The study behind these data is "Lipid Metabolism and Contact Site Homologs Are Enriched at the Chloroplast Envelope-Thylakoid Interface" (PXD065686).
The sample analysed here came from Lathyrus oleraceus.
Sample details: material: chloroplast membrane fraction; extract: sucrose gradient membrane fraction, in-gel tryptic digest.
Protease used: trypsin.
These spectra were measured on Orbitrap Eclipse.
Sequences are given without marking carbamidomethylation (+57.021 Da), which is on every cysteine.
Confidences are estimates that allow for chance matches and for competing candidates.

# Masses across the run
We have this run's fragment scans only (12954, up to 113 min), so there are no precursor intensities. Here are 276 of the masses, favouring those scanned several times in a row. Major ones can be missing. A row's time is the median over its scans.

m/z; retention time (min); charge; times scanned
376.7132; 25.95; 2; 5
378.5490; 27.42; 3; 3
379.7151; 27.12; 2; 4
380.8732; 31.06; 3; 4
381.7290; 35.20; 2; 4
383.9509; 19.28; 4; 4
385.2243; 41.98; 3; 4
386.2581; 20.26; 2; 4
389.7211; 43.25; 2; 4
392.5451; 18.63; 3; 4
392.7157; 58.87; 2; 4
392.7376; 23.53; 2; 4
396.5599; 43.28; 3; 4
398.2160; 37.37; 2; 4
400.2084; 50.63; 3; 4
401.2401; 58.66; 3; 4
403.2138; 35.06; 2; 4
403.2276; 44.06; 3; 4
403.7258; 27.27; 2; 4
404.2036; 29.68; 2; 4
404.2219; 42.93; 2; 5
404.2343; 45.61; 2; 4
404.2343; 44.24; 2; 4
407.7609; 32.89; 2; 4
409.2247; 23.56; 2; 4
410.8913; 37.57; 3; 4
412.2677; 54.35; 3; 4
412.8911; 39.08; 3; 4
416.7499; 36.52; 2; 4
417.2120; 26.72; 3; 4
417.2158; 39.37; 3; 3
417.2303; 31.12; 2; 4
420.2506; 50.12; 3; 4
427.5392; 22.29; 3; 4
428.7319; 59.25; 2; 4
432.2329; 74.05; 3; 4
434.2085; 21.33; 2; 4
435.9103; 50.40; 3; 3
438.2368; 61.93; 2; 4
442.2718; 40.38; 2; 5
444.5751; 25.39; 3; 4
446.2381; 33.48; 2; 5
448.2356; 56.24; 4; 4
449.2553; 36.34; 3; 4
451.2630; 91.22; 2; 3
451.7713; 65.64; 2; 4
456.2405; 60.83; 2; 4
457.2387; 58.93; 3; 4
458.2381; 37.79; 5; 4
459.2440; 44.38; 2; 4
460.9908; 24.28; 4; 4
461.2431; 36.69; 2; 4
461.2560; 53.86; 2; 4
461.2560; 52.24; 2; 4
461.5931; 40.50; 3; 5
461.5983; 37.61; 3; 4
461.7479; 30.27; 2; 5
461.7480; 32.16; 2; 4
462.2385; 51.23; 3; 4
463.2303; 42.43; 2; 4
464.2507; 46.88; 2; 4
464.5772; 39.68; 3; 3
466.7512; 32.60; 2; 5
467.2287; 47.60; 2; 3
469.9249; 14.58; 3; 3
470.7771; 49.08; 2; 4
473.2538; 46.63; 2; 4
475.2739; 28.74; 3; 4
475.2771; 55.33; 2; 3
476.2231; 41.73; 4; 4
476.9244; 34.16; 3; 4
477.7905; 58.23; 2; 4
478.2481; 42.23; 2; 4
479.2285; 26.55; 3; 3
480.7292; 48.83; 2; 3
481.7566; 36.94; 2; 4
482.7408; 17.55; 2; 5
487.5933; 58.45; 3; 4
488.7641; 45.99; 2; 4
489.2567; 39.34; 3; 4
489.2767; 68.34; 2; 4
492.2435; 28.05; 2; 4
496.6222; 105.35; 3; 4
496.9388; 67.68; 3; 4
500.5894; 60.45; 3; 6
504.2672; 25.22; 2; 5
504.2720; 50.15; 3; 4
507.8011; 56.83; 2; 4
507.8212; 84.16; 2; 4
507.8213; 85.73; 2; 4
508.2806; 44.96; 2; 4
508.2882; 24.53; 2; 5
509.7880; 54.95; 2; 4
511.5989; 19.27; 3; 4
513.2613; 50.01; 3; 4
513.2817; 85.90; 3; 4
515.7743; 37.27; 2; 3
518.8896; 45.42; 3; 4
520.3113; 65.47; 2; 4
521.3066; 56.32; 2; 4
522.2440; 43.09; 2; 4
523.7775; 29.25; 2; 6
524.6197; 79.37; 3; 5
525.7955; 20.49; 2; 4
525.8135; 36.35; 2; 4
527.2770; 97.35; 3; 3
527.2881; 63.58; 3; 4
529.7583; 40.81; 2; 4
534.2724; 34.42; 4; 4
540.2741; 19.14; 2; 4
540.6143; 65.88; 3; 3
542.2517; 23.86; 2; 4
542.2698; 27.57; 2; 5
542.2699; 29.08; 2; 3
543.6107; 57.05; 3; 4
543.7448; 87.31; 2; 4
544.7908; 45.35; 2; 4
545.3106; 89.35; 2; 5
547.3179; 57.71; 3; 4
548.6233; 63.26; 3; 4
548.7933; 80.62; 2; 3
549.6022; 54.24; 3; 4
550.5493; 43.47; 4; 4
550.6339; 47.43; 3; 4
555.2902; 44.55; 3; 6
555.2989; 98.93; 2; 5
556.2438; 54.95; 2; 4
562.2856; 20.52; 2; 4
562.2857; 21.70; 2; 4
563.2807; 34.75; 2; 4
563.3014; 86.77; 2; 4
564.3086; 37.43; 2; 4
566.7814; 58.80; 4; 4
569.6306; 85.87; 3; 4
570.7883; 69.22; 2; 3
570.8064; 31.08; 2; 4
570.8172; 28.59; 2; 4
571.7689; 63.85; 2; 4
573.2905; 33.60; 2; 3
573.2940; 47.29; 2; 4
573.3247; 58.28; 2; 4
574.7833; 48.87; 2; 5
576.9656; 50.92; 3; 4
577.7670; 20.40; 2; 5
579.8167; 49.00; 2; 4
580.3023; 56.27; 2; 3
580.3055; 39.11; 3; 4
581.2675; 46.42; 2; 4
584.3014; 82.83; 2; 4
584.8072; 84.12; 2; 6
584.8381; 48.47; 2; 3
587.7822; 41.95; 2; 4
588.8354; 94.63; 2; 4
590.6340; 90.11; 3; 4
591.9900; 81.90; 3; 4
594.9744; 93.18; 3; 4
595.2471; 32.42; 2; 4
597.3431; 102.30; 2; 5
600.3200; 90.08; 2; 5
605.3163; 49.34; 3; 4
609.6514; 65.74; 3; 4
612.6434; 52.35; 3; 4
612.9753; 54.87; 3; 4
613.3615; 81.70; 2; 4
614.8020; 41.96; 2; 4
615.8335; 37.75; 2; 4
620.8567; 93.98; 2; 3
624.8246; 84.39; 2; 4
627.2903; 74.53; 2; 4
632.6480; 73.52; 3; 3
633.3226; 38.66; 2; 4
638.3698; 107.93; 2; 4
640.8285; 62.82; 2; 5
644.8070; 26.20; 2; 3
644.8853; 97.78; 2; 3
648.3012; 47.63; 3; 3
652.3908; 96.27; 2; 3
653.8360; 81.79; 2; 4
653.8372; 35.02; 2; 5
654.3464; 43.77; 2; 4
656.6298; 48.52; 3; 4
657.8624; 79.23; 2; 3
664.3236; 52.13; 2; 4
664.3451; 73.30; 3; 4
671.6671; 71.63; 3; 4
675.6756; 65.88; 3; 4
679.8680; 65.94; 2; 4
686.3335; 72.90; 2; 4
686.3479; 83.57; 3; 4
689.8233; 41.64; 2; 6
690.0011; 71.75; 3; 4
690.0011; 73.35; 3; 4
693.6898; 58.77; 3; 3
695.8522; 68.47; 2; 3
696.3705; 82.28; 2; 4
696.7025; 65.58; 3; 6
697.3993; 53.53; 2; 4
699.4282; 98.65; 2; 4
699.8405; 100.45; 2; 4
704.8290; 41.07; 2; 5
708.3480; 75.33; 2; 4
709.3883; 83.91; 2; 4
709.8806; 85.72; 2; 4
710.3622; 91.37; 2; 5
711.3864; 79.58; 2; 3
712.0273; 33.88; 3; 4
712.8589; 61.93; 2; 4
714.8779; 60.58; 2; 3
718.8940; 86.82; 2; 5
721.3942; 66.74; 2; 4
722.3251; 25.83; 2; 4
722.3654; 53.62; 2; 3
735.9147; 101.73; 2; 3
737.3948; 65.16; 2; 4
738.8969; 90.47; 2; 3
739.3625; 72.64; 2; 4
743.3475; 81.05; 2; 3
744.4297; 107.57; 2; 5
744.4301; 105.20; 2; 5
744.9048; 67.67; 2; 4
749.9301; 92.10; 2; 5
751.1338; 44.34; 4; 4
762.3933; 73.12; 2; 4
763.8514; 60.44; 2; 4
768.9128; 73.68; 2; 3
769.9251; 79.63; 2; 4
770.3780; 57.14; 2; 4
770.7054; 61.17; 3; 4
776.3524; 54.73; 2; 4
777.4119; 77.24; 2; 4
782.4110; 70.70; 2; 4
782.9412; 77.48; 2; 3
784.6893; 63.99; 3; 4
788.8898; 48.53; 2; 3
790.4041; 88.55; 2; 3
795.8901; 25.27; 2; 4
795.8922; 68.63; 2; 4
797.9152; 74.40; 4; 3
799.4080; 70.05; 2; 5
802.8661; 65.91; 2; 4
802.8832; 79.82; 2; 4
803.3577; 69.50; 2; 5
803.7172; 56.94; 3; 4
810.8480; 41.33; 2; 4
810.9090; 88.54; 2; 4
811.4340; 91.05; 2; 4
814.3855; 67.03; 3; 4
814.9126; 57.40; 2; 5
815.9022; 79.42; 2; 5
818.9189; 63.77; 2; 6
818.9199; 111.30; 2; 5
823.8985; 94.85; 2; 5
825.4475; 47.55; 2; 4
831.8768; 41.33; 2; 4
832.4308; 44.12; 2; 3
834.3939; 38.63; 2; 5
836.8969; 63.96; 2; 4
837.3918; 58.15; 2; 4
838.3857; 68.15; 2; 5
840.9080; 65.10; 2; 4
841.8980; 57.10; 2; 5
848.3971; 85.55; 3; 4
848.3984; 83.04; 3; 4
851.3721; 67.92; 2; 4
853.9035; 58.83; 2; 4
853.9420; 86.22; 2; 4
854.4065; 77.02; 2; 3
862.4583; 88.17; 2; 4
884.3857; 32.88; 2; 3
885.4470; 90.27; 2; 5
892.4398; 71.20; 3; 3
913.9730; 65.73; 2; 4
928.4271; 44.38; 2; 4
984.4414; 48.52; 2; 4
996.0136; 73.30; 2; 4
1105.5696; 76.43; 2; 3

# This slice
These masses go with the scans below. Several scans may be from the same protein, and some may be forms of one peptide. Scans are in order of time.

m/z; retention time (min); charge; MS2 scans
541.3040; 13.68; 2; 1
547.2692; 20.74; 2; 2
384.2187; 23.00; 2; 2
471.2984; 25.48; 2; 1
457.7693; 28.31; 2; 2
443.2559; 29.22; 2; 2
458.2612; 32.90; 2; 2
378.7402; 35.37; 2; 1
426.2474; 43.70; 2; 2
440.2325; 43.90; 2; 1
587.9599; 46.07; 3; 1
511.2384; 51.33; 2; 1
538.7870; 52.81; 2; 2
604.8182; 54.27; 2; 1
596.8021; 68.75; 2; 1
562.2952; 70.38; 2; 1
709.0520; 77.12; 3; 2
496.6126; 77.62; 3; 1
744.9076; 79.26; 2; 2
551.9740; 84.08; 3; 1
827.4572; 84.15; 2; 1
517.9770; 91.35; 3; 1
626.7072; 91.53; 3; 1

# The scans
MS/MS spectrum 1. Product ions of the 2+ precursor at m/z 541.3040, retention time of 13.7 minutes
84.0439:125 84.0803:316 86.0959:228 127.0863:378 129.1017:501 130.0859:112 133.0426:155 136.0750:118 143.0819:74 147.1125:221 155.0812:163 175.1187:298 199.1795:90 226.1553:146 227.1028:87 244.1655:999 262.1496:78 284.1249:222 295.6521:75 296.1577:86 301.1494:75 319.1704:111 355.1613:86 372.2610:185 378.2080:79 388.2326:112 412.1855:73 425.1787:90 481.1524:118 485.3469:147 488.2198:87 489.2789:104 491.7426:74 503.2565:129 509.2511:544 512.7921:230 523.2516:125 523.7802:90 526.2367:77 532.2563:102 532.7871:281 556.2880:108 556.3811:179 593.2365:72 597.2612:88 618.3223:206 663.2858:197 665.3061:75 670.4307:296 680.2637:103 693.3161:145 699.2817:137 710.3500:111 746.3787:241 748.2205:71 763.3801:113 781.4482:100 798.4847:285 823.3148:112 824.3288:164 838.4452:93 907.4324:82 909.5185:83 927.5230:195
Candidate sequences:
  GPEQNALKPK: 99%
Assignments: 84.0439: imm(E-H2O) | 84.0803: imm(K-NH3) | 86.0959: imm(L/I) | 127.0863: a2 | 129.1017: y1-H2O | 130.0859: y1-NH3 | 147.1125: y1 | 155.0812: b2 | 226.1553: y2-H2O | 227.1028: int(PE) | 244.1655: y2 | 284.1249: b3 | 355.1613: int(PEQ) | 372.2610: y3 | 412.1855: b4 | 485.3469: y4 | 512.7921: y9++ | 532.7871: p-NH3++ | 556.3811: y5 | 597.2612: b6 | 670.4307: y6 | 693.3161: b7-NH3 | 710.3500: b7 | 781.4482: y7-NH3 | 798.4847: y7 | 838.4452: b8 | 909.5185: y8-H2O | 927.5230: y8

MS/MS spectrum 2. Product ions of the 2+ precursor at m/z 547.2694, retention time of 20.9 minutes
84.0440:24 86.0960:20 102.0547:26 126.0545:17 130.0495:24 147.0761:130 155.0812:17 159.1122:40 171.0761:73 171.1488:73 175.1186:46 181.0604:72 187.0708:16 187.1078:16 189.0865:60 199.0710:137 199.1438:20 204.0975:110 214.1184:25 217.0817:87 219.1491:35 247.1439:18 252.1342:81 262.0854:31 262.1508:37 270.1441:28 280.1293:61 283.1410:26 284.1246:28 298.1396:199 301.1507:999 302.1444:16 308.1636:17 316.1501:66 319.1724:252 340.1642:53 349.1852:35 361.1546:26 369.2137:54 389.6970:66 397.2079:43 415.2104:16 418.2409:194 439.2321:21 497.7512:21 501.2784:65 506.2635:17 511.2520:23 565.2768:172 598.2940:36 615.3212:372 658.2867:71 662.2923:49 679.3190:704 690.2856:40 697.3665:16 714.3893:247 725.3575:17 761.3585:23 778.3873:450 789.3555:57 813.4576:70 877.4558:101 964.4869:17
Candidate sequences:
  ESVVNM(+15.99)VGSR: 99%
Assignments: 84.0440: imm(E-H2O) | 102.0547: a1 | 159.1122: int(SV-CO) | 171.1488: int(VV-CO) | 175.1186: y1 | 187.1078: int(SV) | 189.0865: a2 | 199.0710: b2-H2O | 199.1438: int(VV) | 214.1184: int(VN) | 217.0817: b2 | 262.0854: int(NM(+15.99)) | 262.1508: y2 | 283.1410: y5++ | 298.1396: b3-H2O | 302.1444: y3-NH3 | 308.1636: y6-CH4SO++ | 316.1501: b3 | 319.1724: y3 | 340.1642: y6++ | 361.1546: int(VNM(+15.99)) | 389.6970: y7++ | 397.2079: b4-H2O | 418.2409: y4 | 439.2321: y8++ | 501.2784: y5-CH4SO | 511.2520: b5-H2O | 565.2768: y5 | 615.3212: y6-CH4SO | 658.2867: b6-H2O | 662.2923: y6-NH3 | 679.3190: y6 | 714.3893: y7-CH4SO | 761.3585: y7-NH3 | 778.3873: y7 | 813.4576: y8-CH4SO | 877.4558: y8 | 964.4869: y9

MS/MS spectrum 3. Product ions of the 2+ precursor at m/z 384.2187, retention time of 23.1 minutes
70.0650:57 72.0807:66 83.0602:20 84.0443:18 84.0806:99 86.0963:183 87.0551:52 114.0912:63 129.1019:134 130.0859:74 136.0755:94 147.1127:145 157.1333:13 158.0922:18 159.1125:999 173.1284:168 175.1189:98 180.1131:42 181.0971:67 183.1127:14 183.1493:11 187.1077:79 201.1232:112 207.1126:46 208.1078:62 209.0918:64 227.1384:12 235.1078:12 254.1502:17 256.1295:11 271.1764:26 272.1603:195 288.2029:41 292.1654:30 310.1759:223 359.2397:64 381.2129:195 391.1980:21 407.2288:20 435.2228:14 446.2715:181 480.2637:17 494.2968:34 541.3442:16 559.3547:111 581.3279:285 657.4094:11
Candidate sequences:
  SVSIAYK: 99%
Assignments: 72.0807: imm(V) | 84.0806: imm(K-NH3) | 86.0963: imm(L/I) | 129.1019: y1-H2O | 130.0859: y1-NH3 | 136.0755: imm(Y) | 147.1127: y1 | 159.1125: a2 | 173.1284: int(SI-CO) | 183.1127: int(SI-H2O) | 187.1077: b2 | 201.1232: int(SI) | 207.1126: int(AY-CO) | 235.1078: int(AY) | 254.1502: int(SIA-H2O) | 256.1295: b3-H2O | 272.1603: int(SIA) | 292.1654: y2-H2O | 310.1759: y2 | 381.2129: y3 | 435.2228: int(SIAY) | 494.2968: y4 | 581.3279: y5

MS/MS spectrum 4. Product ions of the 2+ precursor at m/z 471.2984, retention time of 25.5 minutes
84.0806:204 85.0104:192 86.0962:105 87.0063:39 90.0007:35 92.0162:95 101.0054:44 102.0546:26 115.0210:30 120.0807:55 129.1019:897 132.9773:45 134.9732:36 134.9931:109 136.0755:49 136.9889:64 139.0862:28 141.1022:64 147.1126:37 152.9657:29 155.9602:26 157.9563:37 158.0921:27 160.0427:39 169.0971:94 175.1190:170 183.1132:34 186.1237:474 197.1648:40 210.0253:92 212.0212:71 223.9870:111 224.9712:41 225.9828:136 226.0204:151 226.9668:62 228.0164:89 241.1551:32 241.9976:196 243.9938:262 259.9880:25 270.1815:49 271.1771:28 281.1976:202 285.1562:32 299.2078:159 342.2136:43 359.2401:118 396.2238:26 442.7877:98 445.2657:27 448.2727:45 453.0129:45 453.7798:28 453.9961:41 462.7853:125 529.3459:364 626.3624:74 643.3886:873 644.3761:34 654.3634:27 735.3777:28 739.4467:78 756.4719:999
Candidate sequences:
  GKLNGIALR: 99%
Assignments: 84.0806: imm(K-NH3) | 86.0962: imm(L/I) | 158.0921: y1-NH3 | 169.0971: b2-NH3 | 175.1190: y1 | 186.1237: b2 | 271.1771: y2-NH3 | 281.1976: b3-H2O | 285.1562: int(LNG) | 299.2078: b3 | 342.2136: y3-NH3 | 359.2401: y3 | 396.2238: b4-NH3 | 442.7877: y8++ | 462.7853: p-NH3++ | 529.3459: y5 | 626.3624: y6-NH3 | 643.3886: y6 | 739.4467: y7-NH3 | 756.4719: y7

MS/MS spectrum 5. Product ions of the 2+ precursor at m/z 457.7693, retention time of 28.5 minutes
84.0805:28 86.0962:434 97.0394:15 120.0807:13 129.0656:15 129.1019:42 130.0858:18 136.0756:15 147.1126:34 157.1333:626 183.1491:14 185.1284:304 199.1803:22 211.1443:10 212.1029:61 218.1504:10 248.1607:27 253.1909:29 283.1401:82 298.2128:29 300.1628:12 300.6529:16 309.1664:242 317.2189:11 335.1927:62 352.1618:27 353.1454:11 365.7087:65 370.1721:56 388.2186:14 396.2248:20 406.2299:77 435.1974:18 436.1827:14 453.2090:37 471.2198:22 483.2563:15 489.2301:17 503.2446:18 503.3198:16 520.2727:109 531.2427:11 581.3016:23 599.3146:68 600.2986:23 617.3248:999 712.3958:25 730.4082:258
Candidate sequences:
  ALLPNASTK: 99%
Assignments: 84.0805: imm(K-NH3) | 86.0962: imm(L/I) | 129.1019: y1-H2O | 130.0858: y1-NH3 | 147.1126: y1 | 157.1333: a2 | 183.1491: int(LP-CO) | 185.1284: b2 | 211.1443: int(LP) | 212.1029: int(PN) | 248.1607: y2 | 283.1401: int(PNA) | 298.2128: b3 | 300.1628: y6-H2O++ | 300.6529: y6-NH3++ | 309.1664: y6++ | 335.1927: y3 | 365.7087: y7++ | 370.1721: int(PNAS) | 388.2186: y4-H2O | 396.2248: int(LPNA) | 406.2299: y4 | 471.2198: int(PNAST) | 503.2446: y5-NH3 | 520.2727: y5 | 599.3146: y6-H2O | 600.2986: y6-NH3 | 617.3248: y6 | 712.3958: y7-H2O | 730.4082: y7

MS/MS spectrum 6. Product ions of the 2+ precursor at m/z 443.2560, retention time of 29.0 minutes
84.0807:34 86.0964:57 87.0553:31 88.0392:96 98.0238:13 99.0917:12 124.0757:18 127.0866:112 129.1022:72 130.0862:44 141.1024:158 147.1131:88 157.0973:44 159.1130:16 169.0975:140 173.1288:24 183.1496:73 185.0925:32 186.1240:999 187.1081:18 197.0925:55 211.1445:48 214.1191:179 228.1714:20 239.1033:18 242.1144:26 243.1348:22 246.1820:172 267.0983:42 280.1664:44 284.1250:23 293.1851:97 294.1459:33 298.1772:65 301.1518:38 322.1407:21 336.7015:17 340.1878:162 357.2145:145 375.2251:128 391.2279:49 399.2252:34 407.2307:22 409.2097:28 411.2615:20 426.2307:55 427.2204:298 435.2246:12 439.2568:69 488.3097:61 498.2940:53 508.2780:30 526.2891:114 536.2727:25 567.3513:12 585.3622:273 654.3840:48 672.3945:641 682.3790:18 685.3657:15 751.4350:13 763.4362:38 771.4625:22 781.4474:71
Candidate sequences:
  NVSPIEVK: 99%
Assignments: 84.0807: imm(K-NH3) | 86.0964: imm(L/I) | 87.0553: a1 | 129.1022: y1-H2O | 130.0862: y1-NH3 | 147.1131: y1 | 157.0973: int(SP-CO) | 159.1130: int(VS-CO) | 169.0975: int(VS-H2O) | 183.1496: int(PI-CO) | 185.0925: int(SP) | 186.1240: a2 | 187.1081: int(VS) | 197.0925: b2-NH3 | 211.1445: int(PI) | 214.1191: b2 | 228.1714: y2-H2O | 243.1348: int(IE) | 246.1820: y2 | 280.1664: int(SPI-H2O) | 284.1250: b3-NH3 | 293.1851: y5++ | 298.1772: int(SPI) | 301.1518: b3 | 336.7015: y6++ | 340.1878: int(PIE) | 357.2145: y3-H2O | 375.2251: y3 | 427.2204: int(SPIE) | 439.2568: int(PIEV) | 488.3097: y4 | 567.3513: y5-H2O | 585.3622: y5 | 654.3840: y6-H2O | 672.3945: y6 | 771.4625: y7

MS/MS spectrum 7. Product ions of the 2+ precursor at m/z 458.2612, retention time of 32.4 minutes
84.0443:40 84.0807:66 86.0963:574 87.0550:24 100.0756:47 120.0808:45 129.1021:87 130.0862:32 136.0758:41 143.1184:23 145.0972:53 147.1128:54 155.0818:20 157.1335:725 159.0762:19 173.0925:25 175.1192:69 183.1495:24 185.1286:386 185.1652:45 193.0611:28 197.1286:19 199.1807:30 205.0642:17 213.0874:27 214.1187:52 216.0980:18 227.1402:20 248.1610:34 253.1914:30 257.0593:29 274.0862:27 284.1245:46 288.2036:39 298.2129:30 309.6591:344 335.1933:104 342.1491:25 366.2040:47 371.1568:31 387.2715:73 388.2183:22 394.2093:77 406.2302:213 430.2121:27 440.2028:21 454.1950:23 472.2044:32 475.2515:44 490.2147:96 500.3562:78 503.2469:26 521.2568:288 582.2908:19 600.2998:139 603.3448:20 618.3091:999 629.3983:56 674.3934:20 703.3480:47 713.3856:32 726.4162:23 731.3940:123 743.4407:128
Compared with scan 5, this peptide measures about 0.98 Da heavier. The peaks in common include scan 5's b2, b3, y1, y2, y3 and y4. Moved by the same mass, divided by the ion's charge: scan 5's y5 to 521.2568, y6 to 618.3091, y6++ to 309.6591, y7 to 731.3940, y7++ to 366.2040.
Candidate sequences:
  ALLPN(+0.98)ASTK: 99%
Assignments: 84.0807: imm(K-NH3) | 86.0963: imm(L/I) | 129.1021: y1-H2O | 130.0862: y1-NH3 | 147.1128: y1 | 157.1335: a2 | 159.0762: int(AS) | 185.1286: b2 | 213.0874: int(PN(+0.98)) | 248.1610: y2 | 284.1245: int(PN(+0.98)A) | 298.2129: b3 | 309.6591: y6++ | 335.1933: y3 | 366.2040: y7++ | 371.1568: int(PN(+0.98)AS) | 388.2183: y4-H2O | 406.2302: y4 | 472.2044: int(PN(+0.98)AST) | 503.2469: y5-H2O | 521.2568: y5 | 600.2998: y6-H2O | 618.3091: y6 | 713.3856: y7-H2O | 731.3940: y7

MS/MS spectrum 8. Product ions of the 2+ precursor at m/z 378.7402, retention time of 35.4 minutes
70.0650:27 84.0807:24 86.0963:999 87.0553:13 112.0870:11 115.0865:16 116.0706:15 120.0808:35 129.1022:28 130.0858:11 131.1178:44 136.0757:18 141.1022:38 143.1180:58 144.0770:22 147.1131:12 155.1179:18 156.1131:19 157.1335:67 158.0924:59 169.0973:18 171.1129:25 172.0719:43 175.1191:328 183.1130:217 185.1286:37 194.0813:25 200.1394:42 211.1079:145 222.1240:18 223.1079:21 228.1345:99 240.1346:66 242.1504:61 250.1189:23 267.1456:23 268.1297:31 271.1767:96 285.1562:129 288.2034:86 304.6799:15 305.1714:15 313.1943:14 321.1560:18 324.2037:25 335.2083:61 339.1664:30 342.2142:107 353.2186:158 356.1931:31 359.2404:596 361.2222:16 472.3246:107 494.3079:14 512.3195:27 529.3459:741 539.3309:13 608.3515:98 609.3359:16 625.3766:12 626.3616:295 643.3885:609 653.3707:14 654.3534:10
Against scan 4, this peptide measures about 185.12 Da lighter. The peaks in common include that scan's y1, y3, y5 and y6.
Candidate sequences:
  LNGIALR: 99%
Assignments: 86.0963: imm(L/I) | 87.0553: imm(N) | 112.0870: imm(R-NH3) | 143.1180: int(GI-CO) | 144.0770: int(NG-CO) | 157.1335: int(IA-CO) | 158.0924: y1-NH3 | 171.1129: int(GI) | 172.0719: int(NG) | 175.1191: y1 | 185.1286: int(IA) | 200.1394: a2 | 211.1079: b2-NH3 | 228.1345: b2 | 242.1504: int(GIA) | 267.1456: b3-H2O | 268.1297: b3-NH3 | 271.1767: y2-NH3 | 285.1562: b3 | 288.2034: y2 | 342.2142: y3-NH3 | 356.1931: int(NGIA) | 359.2404: y3 | 472.3246: y4 | 512.3195: y5-NH3 | 529.3459: y5 | 626.3616: y6-NH3 | 643.3885: y6

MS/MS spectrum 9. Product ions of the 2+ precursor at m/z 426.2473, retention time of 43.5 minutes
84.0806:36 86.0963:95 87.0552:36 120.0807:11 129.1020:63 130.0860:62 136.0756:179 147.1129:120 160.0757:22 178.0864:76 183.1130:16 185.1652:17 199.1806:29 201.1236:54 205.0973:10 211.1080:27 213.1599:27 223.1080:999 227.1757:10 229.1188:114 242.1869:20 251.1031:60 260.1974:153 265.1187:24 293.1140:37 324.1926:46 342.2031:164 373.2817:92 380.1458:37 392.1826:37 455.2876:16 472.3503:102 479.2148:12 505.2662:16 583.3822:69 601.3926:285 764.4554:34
Candidate sequences:
  SYEVLIK: 99%
Assignments: 84.0806: imm(K-NH3) | 86.0963: imm(L/I) | 129.1020: y1-H2O | 130.0860: y1-NH3 | 136.0756: imm(Y) | 147.1129: y1 | 185.1652: int(VL-CO) | 199.1806: int(LI-CO) | 201.1236: int(EV-CO) | 211.1080: int(EV-H2O) | 213.1599: int(VL) | 223.1080: a2 | 227.1757: int(LI) | 229.1188: int(EV) | 242.1869: y2-H2O | 251.1031: b2 | 260.1974: y2 | 265.1187: int(YE-CO) | 293.1140: int(YE) | 324.1926: int(EVL-H2O) | 342.2031: int(EVL) | 373.2817: y3 | 380.1458: b3 | 392.1826: int(YEV) | 455.2876: int(EVLI) | 472.3503: y4 | 479.2148: b4 | 505.2662: int(YEVL) | 583.3822: y5-H2O | 601.3926: y5 | 764.4554: y6

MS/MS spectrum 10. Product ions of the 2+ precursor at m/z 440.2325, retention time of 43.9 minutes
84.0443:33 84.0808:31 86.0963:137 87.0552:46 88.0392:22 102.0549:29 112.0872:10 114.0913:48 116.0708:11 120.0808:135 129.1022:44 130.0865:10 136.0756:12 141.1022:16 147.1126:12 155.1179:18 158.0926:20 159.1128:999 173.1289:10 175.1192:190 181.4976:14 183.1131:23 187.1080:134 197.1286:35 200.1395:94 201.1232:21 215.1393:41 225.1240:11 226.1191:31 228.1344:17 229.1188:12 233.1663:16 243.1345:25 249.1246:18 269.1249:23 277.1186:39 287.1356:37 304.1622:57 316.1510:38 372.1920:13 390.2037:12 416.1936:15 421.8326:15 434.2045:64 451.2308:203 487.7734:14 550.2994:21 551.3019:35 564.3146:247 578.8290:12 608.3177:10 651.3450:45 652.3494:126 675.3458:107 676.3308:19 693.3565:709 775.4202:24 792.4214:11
Candidate sequences:
  SVELFER: 99%
Assignments: 84.0443: imm(E-H2O) | 86.0963: imm(L/I) | 102.0549: imm(E) | 112.0872: imm(R-NH3) | 120.0808: imm(F) | 158.0926: y1-NH3 | 159.1128: a2 | 175.1192: y1 | 187.1080: b2 | 201.1232: int(VE-CO) | 215.1393: int(EL-CO) | 225.1240: int(EL-H2O) | 229.1188: int(VE) | 243.1345: int(EL) | 249.1246: int(FE-CO) | 277.1186: int(FE) | 287.1356: y2-NH3 | 304.1622: y2 | 316.1510: b3 | 372.1920: int(ELF-H2O) | 390.2037: int(ELF) | 434.2045: y3-NH3 | 451.2308: y3 | 564.3146: y4 | 675.3458: y5-H2O | 676.3308: y5-NH3 | 693.3565: y5 | 792.4214: y6

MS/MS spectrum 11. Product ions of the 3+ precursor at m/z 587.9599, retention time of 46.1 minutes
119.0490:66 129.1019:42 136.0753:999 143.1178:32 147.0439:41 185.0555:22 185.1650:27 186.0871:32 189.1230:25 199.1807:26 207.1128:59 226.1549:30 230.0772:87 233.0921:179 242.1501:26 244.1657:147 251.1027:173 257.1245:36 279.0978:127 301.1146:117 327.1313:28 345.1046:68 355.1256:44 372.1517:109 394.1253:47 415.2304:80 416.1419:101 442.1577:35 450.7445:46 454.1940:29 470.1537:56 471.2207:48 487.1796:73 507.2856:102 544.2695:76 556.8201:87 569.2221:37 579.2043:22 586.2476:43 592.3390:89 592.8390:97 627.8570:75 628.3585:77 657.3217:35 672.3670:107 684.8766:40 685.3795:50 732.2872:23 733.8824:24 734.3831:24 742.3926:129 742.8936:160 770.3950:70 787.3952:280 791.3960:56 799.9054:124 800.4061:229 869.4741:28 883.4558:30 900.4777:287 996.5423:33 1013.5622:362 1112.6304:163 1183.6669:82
Candidate sequences:
  YDDNAAVLIDKEGNPK: 99%
Assignments: 129.1019: y1-H2O | 136.0753: imm(Y) | 186.0871: int(NA) | 226.1549: y2-H2O | 230.0772: int(DN) | 242.1501: int(AAV) | 244.1657: y2 | 251.1027: a2 | 257.1245: int(NAA) | 279.0978: b2 | 301.1146: int(DNA) | 345.1046: int(DDN) | 372.1517: int(DNAA) | 394.1253: b3 | 415.2304: y4 | 416.1419: int(DDNA) | 450.7445: y8++ | 507.2856: y9++ | 544.2695: y5 | 556.8201: y10++ | 579.2043: b5 | 592.3390: y11++ | 592.8390: y11++ M+1 | 627.8570: y12++ | 628.3585: y12++ M+1 | 672.3670: y6 | 684.8766: y13++ | 685.3795: y13++ M+1 | 732.2872: b7-NH3 | 733.8824: y14-NH3++ | 734.3831: y14-NH3++ M+1 | 742.3926: y14++ | 742.8936: y14++ M+1 | 787.3952: y7 | 791.3960: y15-NH3++ | 799.9054: y15++ | 800.4061: y15++ M+1 | 883.4558: y8-NH3 | 900.4777: y8 | 996.5423: y9-NH3 | 1013.5622: y9 | 1112.6304: y10 | 1183.6669: y11

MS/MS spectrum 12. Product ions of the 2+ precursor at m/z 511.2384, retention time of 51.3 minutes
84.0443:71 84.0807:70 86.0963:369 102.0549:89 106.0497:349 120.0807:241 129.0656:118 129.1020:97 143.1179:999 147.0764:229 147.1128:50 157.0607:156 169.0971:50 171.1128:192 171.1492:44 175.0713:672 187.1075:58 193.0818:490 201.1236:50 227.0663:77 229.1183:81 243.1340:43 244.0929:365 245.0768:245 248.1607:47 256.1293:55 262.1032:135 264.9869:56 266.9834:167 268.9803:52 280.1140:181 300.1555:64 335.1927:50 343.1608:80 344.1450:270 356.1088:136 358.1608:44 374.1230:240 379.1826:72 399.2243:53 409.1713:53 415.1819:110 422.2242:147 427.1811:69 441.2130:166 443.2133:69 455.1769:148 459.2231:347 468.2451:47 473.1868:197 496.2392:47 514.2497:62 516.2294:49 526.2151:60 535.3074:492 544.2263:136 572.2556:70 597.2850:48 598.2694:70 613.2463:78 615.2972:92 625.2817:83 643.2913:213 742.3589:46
Candidate sequences:
  GLEDEVVSSS: 99%
Assignments: 84.0443: imm(E-H2O) | 86.0963: imm(L/I) | 102.0549: imm(E) | 106.0497: y1 | 143.1179: a2 | 169.0971: int(VS-H2O) | 171.1128: b2 | 175.0713: y2-H2O | 187.1075: int(VS) | 193.0818: y2 | 201.1236: int(EV-CO) | 227.0663: int(ED-H2O) | 229.1183: int(EV) | 243.1340: int(LE) | 245.0768: int(ED) | 262.1032: y3-H2O | 280.1140: y3 | 300.1555: b3 | 344.1450: int(DEV) | 358.1608: int(LED) | 379.1826: y4 | 415.1819: b4 | 443.2133: int(DEVV) | 473.1868: int(EDEV) | 516.2294: a5 | 526.2151: b5-H2O | 544.2263: b5 | 615.2972: a6 | 625.2817: b6-H2O | 643.2913: b6 | 742.3589: b7

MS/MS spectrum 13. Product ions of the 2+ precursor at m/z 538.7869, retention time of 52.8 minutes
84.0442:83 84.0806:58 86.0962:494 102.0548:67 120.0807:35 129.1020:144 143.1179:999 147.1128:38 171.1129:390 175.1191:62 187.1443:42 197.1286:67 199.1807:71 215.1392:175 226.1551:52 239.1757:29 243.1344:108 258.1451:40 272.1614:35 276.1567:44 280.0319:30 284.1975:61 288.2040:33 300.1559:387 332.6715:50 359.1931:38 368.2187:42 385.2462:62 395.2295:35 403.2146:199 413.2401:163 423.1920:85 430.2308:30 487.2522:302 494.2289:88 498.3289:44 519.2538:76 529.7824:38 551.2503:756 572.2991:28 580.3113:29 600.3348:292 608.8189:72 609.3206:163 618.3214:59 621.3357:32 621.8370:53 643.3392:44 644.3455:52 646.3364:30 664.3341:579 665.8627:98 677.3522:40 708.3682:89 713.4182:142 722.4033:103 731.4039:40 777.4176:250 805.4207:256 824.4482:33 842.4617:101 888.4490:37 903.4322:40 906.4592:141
Candidate sequences:
  GLEILGAM(+15.99)EK: 99%
Assignments: 84.0442: imm(E-H2O) | 84.0806: imm(K-NH3) | 86.0962: imm(L/I) | 102.0548: imm(E) | 129.1020: y1-H2O | 143.1179: a2 | 147.1128: y1 | 171.1129: b2 | 215.1392: int(LE-CO) | 243.1344: int(LE) | 258.1451: y2-H2O | 272.1614: a3 | 276.1567: y2 | 300.1559: b3 | 332.6715: y6++ | 359.1931: y3-CH4SO | 385.2462: a4 | 395.2295: b4-H2O | 413.2401: b4 | 423.1920: y3 | 430.2308: y4-CH4SO | 487.2522: y5-CH4SO | 494.2289: y4 | 529.7824: p-H2O++ | 551.2503: y5 | 600.3348: y6-CH4SO | 664.3341: y6 | 713.4182: y7-CH4SO | 777.4176: y7 | 842.4617: y8-CH4SO | 888.4490: y8-H2O | 906.4592: y8
Another precursor seems to contribute: AVLIGQGDKLVGEASR, 3+, precursor 538.31. Ions: 175.1191: y1 | 284.1975: b3 | 519.2538: y5 | 618.3214: y6 | 731.4039: y7

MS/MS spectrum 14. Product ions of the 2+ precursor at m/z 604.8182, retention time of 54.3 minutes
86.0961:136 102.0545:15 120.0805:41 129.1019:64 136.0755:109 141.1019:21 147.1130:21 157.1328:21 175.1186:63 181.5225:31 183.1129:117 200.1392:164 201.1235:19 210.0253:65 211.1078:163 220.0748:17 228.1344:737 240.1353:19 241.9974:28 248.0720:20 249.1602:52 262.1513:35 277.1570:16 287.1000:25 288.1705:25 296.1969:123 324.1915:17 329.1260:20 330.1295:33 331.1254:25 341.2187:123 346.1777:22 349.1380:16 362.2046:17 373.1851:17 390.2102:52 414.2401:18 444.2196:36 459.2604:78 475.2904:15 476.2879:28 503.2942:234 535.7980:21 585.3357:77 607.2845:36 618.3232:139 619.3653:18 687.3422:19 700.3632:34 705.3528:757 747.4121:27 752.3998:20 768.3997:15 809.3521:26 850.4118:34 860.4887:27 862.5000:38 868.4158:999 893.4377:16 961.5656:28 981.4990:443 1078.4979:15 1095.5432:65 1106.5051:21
Candidate sequences:
  LNIYSDIQSR: 99%
Assignments: 86.0961: imm(L/I) | 136.0755: imm(Y) | 175.1186: y1 | 200.1392: a2 | 211.1078: b2-NH3 | 228.1344: b2 | 249.1602: int(IY-CO) | 262.1513: y2 | 277.1570: int(IY) | 324.1915: b3-NH3 | 341.2187: b3 | 373.1851: y3-NH3 | 390.2102: y3 | 503.2942: y4 | 618.3232: y5 | 687.3422: y6-H2O | 705.3528: y6 | 850.4118: y7-H2O | 868.4158: y7 | 981.4990: y8 | 1095.5432: y9

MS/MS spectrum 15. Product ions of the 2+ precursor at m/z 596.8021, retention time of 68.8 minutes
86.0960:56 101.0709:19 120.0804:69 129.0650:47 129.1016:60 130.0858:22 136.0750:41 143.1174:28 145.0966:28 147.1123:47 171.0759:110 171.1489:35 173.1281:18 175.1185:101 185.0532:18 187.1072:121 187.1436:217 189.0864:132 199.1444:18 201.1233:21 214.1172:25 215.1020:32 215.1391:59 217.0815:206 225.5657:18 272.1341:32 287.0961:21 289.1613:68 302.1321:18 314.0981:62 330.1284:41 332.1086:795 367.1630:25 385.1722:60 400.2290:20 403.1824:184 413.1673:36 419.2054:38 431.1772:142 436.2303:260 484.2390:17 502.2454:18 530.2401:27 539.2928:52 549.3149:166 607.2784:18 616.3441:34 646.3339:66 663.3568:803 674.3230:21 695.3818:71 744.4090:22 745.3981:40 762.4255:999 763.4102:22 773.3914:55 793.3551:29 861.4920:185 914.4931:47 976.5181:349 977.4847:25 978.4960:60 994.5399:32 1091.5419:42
Candidate sequences:
  TDDVVNIFNR: 99%
Assignments: 86.0960: imm(L/I) | 120.0804: imm(F) | 171.1489: int(VV-CO) | 175.1185: y1 | 187.1072: int(DV-CO) | 189.0864: a2 | 199.1444: int(VV) | 214.1172: int(VN) | 215.1020: int(DV) | 217.0815: b2 | 272.1341: y2-NH3 | 289.1613: y2 | 314.0981: b3-H2O | 330.1284: int(DDV) | 332.1086: b3 | 403.1824: a4 | 413.1673: b4-H2O | 419.2054: y3-NH3 | 431.1772: b4 | 436.2303: y3 | 530.2401: b5 | 549.3149: y4 | 646.3339: y5-NH3 | 663.3568: y5 | 745.3981: y6-NH3 | 762.4255: y6 | 861.4920: y7 | 976.5181: y8 | 1091.5419: y9

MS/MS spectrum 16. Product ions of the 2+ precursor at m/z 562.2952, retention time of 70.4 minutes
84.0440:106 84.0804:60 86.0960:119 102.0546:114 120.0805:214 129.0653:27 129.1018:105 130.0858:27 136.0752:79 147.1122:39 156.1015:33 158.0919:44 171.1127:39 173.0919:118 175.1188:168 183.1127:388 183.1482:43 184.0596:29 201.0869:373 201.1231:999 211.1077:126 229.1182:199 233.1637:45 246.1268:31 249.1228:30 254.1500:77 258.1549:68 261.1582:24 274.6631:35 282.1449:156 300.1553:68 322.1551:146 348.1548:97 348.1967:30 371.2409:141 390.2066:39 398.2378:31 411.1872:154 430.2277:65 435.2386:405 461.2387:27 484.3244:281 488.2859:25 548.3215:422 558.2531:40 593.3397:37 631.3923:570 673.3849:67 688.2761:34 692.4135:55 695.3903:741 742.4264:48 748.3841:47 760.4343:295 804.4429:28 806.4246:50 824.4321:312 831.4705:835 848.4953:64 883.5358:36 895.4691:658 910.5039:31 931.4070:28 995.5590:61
Candidate sequences:
  EVAEFLLM(+15.99)R: 99%
Assignments: 84.0440: imm(E-H2O) | 86.0960: imm(L/I) | 102.0546: a1 | 120.0805: imm(F) | 158.0919: y1-NH3 | 171.1127: int(VA) | 173.0919: int(AE-CO) | 175.1188: y1 | 201.0869: int(AE) | 201.1231: a2 | 211.1077: b2-H2O | 229.1182: b2 | 233.1637: int(FL-CO) | 258.1549: y2-CH4SO | 261.1582: int(FL) | 274.6631: y4++ | 282.1449: b3-H2O | 300.1553: b3 | 322.1551: y2 | 348.1548: int(AEF) | 348.1967: y5++ | 371.2409: y3-CH4SO | 411.1872: b4-H2O | 435.2386: y3 | 461.2387: int(AEFL) | 484.3244: y4-CH4SO | 548.3215: y4 | 558.2531: b5-H2O | 631.3923: y5-CH4SO | 695.3903: y5 | 760.4343: y6-CH4SO | 806.4246: y6-H2O | 824.4321: y6 | 831.4705: y7-CH4SO | 895.4691: y7

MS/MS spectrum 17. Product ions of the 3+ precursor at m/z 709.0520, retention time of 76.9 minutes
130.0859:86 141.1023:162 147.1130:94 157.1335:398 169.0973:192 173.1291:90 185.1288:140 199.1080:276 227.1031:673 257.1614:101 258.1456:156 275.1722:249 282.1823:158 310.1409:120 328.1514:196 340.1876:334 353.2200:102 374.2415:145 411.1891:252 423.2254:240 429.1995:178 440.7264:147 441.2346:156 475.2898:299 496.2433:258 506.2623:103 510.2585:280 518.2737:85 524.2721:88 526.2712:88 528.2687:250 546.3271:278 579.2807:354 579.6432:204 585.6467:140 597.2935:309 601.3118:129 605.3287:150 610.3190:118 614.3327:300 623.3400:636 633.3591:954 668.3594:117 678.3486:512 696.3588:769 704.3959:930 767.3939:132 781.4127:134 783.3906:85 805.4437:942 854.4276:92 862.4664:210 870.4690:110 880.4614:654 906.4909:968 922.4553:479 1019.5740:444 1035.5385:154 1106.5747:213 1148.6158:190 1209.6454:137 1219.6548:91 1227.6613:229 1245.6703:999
Candidate sequences: unidentified

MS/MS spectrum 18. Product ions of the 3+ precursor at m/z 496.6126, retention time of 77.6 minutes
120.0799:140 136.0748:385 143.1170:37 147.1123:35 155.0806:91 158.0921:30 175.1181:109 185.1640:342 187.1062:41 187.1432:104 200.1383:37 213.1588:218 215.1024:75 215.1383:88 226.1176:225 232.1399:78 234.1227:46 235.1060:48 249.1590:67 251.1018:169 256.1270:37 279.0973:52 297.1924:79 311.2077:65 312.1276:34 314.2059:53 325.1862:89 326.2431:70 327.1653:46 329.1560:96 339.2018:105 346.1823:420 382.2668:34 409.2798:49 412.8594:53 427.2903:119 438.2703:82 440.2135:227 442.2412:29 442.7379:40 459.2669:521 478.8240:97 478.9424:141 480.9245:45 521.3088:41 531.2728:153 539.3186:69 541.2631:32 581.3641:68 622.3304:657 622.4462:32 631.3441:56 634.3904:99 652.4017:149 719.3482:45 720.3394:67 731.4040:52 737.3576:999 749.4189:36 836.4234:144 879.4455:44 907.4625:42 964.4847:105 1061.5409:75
Candidate sequences:
  IVLTPGAVDYLNGR: 99%
Assignments: 136.0748: imm(Y) | 155.0806: int(PG) | 158.0921: y1-NH3 | 175.1181: y1 | 185.1640: a2 | 187.1062: int(VD-CO) | 187.1432: int(LT-CO) | 213.1588: b2 | 215.1024: int(VD) | 215.1383: int(LT) | 226.1176: int(PGA) | 232.1399: y2 | 251.1018: int(DY-CO) | 256.1270: int(TPG) | 279.0973: int(DY) | 314.2059: int(VLT) | 325.1862: int(PGAV) | 326.2431: b3 | 327.1653: int(TPGA) | 329.1560: y3-NH3 | 346.1823: y3 | 409.2798: b4-H2O | 427.2903: b4 | 440.2135: int(PGAVD) | 442.2412: y4-NH3 | 459.2669: y4 | 531.2728: y10++ | 581.3641: b6 | 622.3304: y5 | 634.3904: b7-H2O | 652.4017: b7 | 719.3482: y6-H2O | 737.3576: y6 | 836.4234: y7 | 907.4625: y8 | 964.4847: y9 | 1061.5409: y10

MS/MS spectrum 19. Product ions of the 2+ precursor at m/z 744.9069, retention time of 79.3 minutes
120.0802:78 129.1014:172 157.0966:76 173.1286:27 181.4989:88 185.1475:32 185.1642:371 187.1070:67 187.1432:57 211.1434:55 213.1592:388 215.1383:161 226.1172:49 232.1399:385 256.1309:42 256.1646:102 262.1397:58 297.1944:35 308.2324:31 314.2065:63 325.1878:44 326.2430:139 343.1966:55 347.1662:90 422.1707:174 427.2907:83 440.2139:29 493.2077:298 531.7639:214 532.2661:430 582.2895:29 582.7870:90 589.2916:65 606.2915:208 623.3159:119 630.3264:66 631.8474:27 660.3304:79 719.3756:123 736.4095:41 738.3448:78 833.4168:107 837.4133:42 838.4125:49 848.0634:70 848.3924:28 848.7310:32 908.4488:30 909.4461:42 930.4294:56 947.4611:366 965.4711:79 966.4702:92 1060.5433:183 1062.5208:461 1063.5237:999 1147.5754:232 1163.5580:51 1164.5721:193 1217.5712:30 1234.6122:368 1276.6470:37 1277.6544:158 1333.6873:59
Compared with scan 18, this peptide measures about 0.98 Da heavier. Shared peaks include that scan's b2, b3, b4 and y2. Moved by the same mass: that scan's y3 to 347.1662, y5 to 623.3159, y6 to 738.3448, y7 to 837.4133, y8 to 908.4488.
Candidate sequences:
  IVLTPGAVDYLN(+0.98)GR: 99%
Assignments: 185.1642: a2 | 213.1592: b2 | 226.1172: int(PGA) | 232.1399: y2 | 256.1309: int(TPG) | 308.2324: b3-H2O | 314.2065: int(VLT) | 325.1878: int(PGAV) | 326.2430: b3 | 347.1662: y3 | 427.2907: b4 | 440.2139: int(PGAVD) | 531.7639: y10++ | 582.2895: y11++ | 606.2915: y5-NH3 | 623.3159: y5 | 630.3264: y12-NH3++ | 738.3448: y6 | 837.4133: y7 | 908.4488: y8 | 947.4611: y9-H2O | 965.4711: y9 | 966.4702: y9 M+1 | 1062.5208: y10 | 1163.5580: y11 | 1276.6470: y12

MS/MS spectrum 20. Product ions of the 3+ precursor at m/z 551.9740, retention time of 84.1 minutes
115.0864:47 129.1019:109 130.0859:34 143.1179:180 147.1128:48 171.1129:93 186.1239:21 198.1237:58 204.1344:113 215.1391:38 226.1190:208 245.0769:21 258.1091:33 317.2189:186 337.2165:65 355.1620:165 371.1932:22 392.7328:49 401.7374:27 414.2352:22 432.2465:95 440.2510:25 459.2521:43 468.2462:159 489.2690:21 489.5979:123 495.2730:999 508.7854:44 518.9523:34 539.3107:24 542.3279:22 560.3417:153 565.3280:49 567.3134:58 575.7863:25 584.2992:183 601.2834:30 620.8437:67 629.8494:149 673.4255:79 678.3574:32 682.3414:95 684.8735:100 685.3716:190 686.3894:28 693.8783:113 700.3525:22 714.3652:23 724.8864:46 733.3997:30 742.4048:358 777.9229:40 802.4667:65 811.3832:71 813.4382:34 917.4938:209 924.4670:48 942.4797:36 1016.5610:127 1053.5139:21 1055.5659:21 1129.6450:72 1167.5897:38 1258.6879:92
Candidate sequences:
  VAPQELVDEIKDIGK: 99%
Assignments: 129.1019: y1-H2O | 130.0859: y1-NH3 | 143.1179: a2 | 147.1128: y1 | 171.1129: b2 | 186.1239: y2-H2O | 198.1237: int(PQ-CO) | 204.1344: y2 | 226.1190: int(PQ) | 245.0769: int(DE) | 258.1091: int(QE) | 317.2189: y3 | 337.2165: y6++ | 355.1620: int(PQE) | 371.1932: int(QEL) | 392.7328: y7-H2O++ | 401.7374: y7++ | 414.2352: y4-H2O | 432.2465: y4 | 459.2521: y8++ | 468.2462: int(PQEL) | 495.2730: y13+++ | 508.7854: y9++ | 518.9523: y14+++ | 542.3279: y5-H2O | 560.3417: y5 | 565.3280: y10++ | 567.3134: int(PQELV) | 620.8437: y11-H2O++ | 629.8494: y11++ | 673.4255: y6 | 682.3414: int(PQELVD) | 684.8735: y12-H2O++ | 685.3716: y12-NH3++ | 693.8783: y12++ | 733.3997: y13-H2O++ | 742.4048: y13++ | 777.9229: y14++ | 802.4667: y7 | 917.4938: y8 | 1016.5610: y9 | 1129.6450: y10 | 1258.6879: y11

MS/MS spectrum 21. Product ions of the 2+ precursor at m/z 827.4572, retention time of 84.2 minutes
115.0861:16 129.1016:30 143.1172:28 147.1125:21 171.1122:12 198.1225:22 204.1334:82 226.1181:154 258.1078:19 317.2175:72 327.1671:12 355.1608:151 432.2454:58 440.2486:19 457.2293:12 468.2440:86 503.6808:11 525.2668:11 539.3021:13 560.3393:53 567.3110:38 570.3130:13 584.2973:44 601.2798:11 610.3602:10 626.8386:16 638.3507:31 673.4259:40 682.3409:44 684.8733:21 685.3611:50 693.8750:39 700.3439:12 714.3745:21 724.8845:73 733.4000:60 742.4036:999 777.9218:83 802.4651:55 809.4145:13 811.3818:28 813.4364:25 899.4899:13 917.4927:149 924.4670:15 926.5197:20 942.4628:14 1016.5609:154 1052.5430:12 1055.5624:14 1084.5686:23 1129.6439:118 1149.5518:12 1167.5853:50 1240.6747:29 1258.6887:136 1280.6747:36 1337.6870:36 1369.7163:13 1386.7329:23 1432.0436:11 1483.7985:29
Same neutral mass as scan 20, in a different charge state and at about the same time. The peaks in common include that scan's y7, y8, y9, y10, y11, y12++, y13++ and y14++.
Candidate sequences:
  VAPQELVDEIKDIGK: 99%
Assignments: 129.1016: y1-H2O | 143.1172: a2 | 147.1125: y1 | 171.1122: b2 | 198.1225: int(PQ-CO) | 204.1334: y2 | 226.1181: int(PQ) | 258.1078: int(QE) | 317.2175: y3 | 355.1608: int(PQE) | 432.2454: y4 | 457.2293: int(ELVD) | 468.2440: int(PQEL) | 525.2668: b5 | 560.3393: y5 | 567.3110: int(PQELV) | 638.3507: b6 | 673.4259: y6 | 682.3409: int(PQELVD) | 684.8733: y12-H2O++ | 685.3611: y12-NH3++ | 693.8750: y12++ | 733.4000: y13-H2O++ | 742.4036: y13++ | 777.9218: y14++ | 802.4651: y7 | 899.4899: y8-H2O | 917.4927: y8 | 1016.5609: y9 | 1129.6439: y10 | 1240.6747: y11-H2O | 1258.6887: y11 | 1337.6870: b12 | 1369.7163: y12-NH3 | 1386.7329: y12 | 1483.7985: y13

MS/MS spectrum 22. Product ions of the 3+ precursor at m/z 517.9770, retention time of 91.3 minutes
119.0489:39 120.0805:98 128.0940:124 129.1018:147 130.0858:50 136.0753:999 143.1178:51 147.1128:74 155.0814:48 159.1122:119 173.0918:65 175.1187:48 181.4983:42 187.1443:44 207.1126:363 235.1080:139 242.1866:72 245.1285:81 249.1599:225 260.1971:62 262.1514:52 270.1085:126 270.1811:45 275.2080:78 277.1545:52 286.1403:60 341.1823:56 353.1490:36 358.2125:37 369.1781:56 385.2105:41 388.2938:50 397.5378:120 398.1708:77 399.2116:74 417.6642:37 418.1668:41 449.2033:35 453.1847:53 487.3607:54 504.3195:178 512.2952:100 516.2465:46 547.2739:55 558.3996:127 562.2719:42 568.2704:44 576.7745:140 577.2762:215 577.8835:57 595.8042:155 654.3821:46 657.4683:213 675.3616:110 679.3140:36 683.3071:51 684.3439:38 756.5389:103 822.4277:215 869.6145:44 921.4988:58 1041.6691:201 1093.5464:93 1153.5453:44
Candidate sequences:
  YAYIGDIVVAVIKK: 99%
Assignments: 129.1018: y1-H2O | 130.0858: y1-NH3 | 136.0753: imm(Y) | 147.1128: y1 | 207.1126: a2 | 235.1080: b2 | 242.1866: int(IK) | 249.1599: int(YI-CO) | 270.1811: int(VVA) | 275.2080: y2 | 277.1545: int(YI) | 286.1403: int(IGD) | 385.2105: int(GDIV) | 388.2938: y3 | 398.1708: b3 | 449.2033: int(YIGD) | 487.3607: y4 | 512.2952: p-NH3+++ | 558.3996: y5 | 568.2704: b5 | 577.8835: y11++ | 657.4683: y6 | 683.3071: b6 | 756.5389: y7 | 869.6145: y8 | 1041.6691: y10

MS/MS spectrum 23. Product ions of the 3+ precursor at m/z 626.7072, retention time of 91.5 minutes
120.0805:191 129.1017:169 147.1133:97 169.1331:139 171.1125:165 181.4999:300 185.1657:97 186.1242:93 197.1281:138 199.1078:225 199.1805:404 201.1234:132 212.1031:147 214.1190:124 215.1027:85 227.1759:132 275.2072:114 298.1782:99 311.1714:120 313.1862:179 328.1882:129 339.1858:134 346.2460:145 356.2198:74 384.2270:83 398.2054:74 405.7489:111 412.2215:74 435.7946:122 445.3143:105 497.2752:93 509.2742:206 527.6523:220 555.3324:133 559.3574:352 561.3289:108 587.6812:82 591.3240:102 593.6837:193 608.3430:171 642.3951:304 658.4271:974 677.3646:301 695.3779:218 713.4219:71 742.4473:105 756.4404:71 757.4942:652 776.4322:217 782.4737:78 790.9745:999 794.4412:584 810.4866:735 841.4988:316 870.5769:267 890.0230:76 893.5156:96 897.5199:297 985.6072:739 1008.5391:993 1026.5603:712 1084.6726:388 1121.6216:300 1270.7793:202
Candidate sequences:
  VPTPNVSVVDLVVNVAKK: 99%
Assignments: 129.1017: y1-H2O | 147.1133: y1 | 169.1331: a2 | 171.1125: int(VA) | 186.1242: int(NV-CO) | 197.1281: b2 | 199.1078: int(PT) | 212.1031: int(PN) | 214.1190: int(NV) | 215.1027: int(VD) | 275.2072: y2 | 298.1782: b3 | 311.1714: int(PNV) | 313.1862: int(VVN) | 328.1882: int(VDL) | 346.2460: y3 | 384.2270: int(VNVA) | 398.2054: int(PNVS) | 412.2215: int(TPNV) | 435.7946: y8++ | 445.3143: y4 | 497.2752: int(PNVSV) | 509.2742: b5 | 527.6523: y15+++ | 559.3574: y5 | 593.6837: y17+++ | 608.3430: b6 | 658.4271: y6 | 677.3646: b7-H2O | 695.3779: b7 | 742.4473: y14++ | 757.4942: y7 | 776.4322: b8-H2O | 790.9745: y15++ | 794.4412: b8 | 841.4988: y16++ | 870.5769: y8 | 890.0230: y17++ | 893.5156: b9 | 985.6072: y9 | 1008.5391: b10 | 1084.6726: y10 | 1121.6216: b11 | 1270.7793: y12

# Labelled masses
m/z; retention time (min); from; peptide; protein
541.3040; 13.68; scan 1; GPEQNALKPK; SAP domain-containing protein (A0A9D4WAX2)
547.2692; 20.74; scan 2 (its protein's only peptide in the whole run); ESVVNM(+15.99)VGSR; Glutathione S-conjugate-exporting ATPase Abc4 (A0A9D4ZXD7) (rests on one peptide)
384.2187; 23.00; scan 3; SVSIAYK; Rhodanese-like domain-containing protein 4 (A0A9D5ARR1)
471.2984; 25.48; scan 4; GKLNGIALR; GAPB (or a close relative)
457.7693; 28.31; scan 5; ALLPNASTK; ATP-dependent Clp protease proteolytic subunit (A0A9D5AAQ2)
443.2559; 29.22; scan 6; NVSPIEVK; Photosystem I reaction center subunit II, chloroplastic (A0A9D4XR09)
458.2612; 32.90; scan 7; ALLPN(+0.98)ASTK; ATP-dependent Clp protease proteolytic subunit (A0A9D5AAQ2)
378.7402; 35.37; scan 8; LNGIALR; GAPB (or a close relative)
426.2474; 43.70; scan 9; SYEVLIK; Protein MITOFERRINLIKE 1 (A0A9D5BIA6)
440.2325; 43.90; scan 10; SVELFER; Pentatricopeptide repeat-containing protein (A0A9D5BNI2)
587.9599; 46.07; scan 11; YDDNAAVLIDKEGNPK; rpl14
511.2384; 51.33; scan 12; GLEDEVVSSS; Protein MITOFERRINLIKE 1 (A0A9D5BIA6)
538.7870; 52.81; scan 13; GLEILGAM(+15.99)EK; SAP domain-containing protein (A0A9D4WAX2)
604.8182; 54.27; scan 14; LNIYSDIQSR; Pentatricopeptide repeat-containing protein (A0A9D5BNI2)
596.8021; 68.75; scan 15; TDDVVNIFNR; Pentatricopeptide repeat-containing protein (A0A9D5BNI2)
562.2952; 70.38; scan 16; EVAEFLLM(+15.99)R; Protein DJ-1 C (A0A9D4VNJ2)
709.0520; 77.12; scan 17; no label; -
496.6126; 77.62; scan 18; IVLTPGAVDYLNGR; Large ribosomal subunit protein uL4c (A0A9D4XMU7)
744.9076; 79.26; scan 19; IVLTPGAVDYLN(+0.98)GR; Large ribosomal subunit protein uL4c (A0A9D4XMU7)
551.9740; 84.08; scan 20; VAPQELVDEIKDIGK; Rhodanese-like domain-containing protein 4 (A0A9D5ARR1)
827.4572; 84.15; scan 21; VAPQELVDEIKDIGK; Rhodanese-like domain-containing protein 4 (A0A9D5ARR1)
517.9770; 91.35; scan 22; YAYIGDIVVAVIKK; rpl14
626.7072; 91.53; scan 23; VPTPNVSVVDLVVNVAKK; GAPB

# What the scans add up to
- Scans 1 and 13: 2 peptides of SAP domain-containing protein (KIW84_063823, A0A9D4WAX2). These scans cover residues 146-155 and 510-519 of its 885 residues.
- Scans 3, 20 and 21: 2 peptides of Rhodanese-like domain-containing protein 4 (KIW84_045442, A0A9D5ARR1). These scans cover residues 181-187 and 344-358 of its 492 residues.
- Scans 4, 8 and 23: 3 peptides of Glyceraldehyde-3-phosphate dehydrogenase B, chloroplastic (GAPB, P12859). These scans cover residues 312-338 of its 451 residues. 2 of the peptides could also come from a close relative.
- Scans 9 and 12: 2 peptides of Protein MITOFERRINLIKE 1 (KIW84_012746, A0A9D5BIA6). These scans cover residues 209-215 and 367-376 of its 376 residues.
- Scans 10, 14 and 15: 3 peptides of Pentatricopeptide repeat-containing protein (KIW84_014756, A0A9D5BNI2). These scans cover residues 200-206, 443-452 and 557-566 of its 674 residues.
- Scans 11 and 22: 2 peptides of Large ribosomal subunit protein uL14c (rpl14, D5MAM6). These scans cover residues 32-45 and 79-94 of its 122 residues.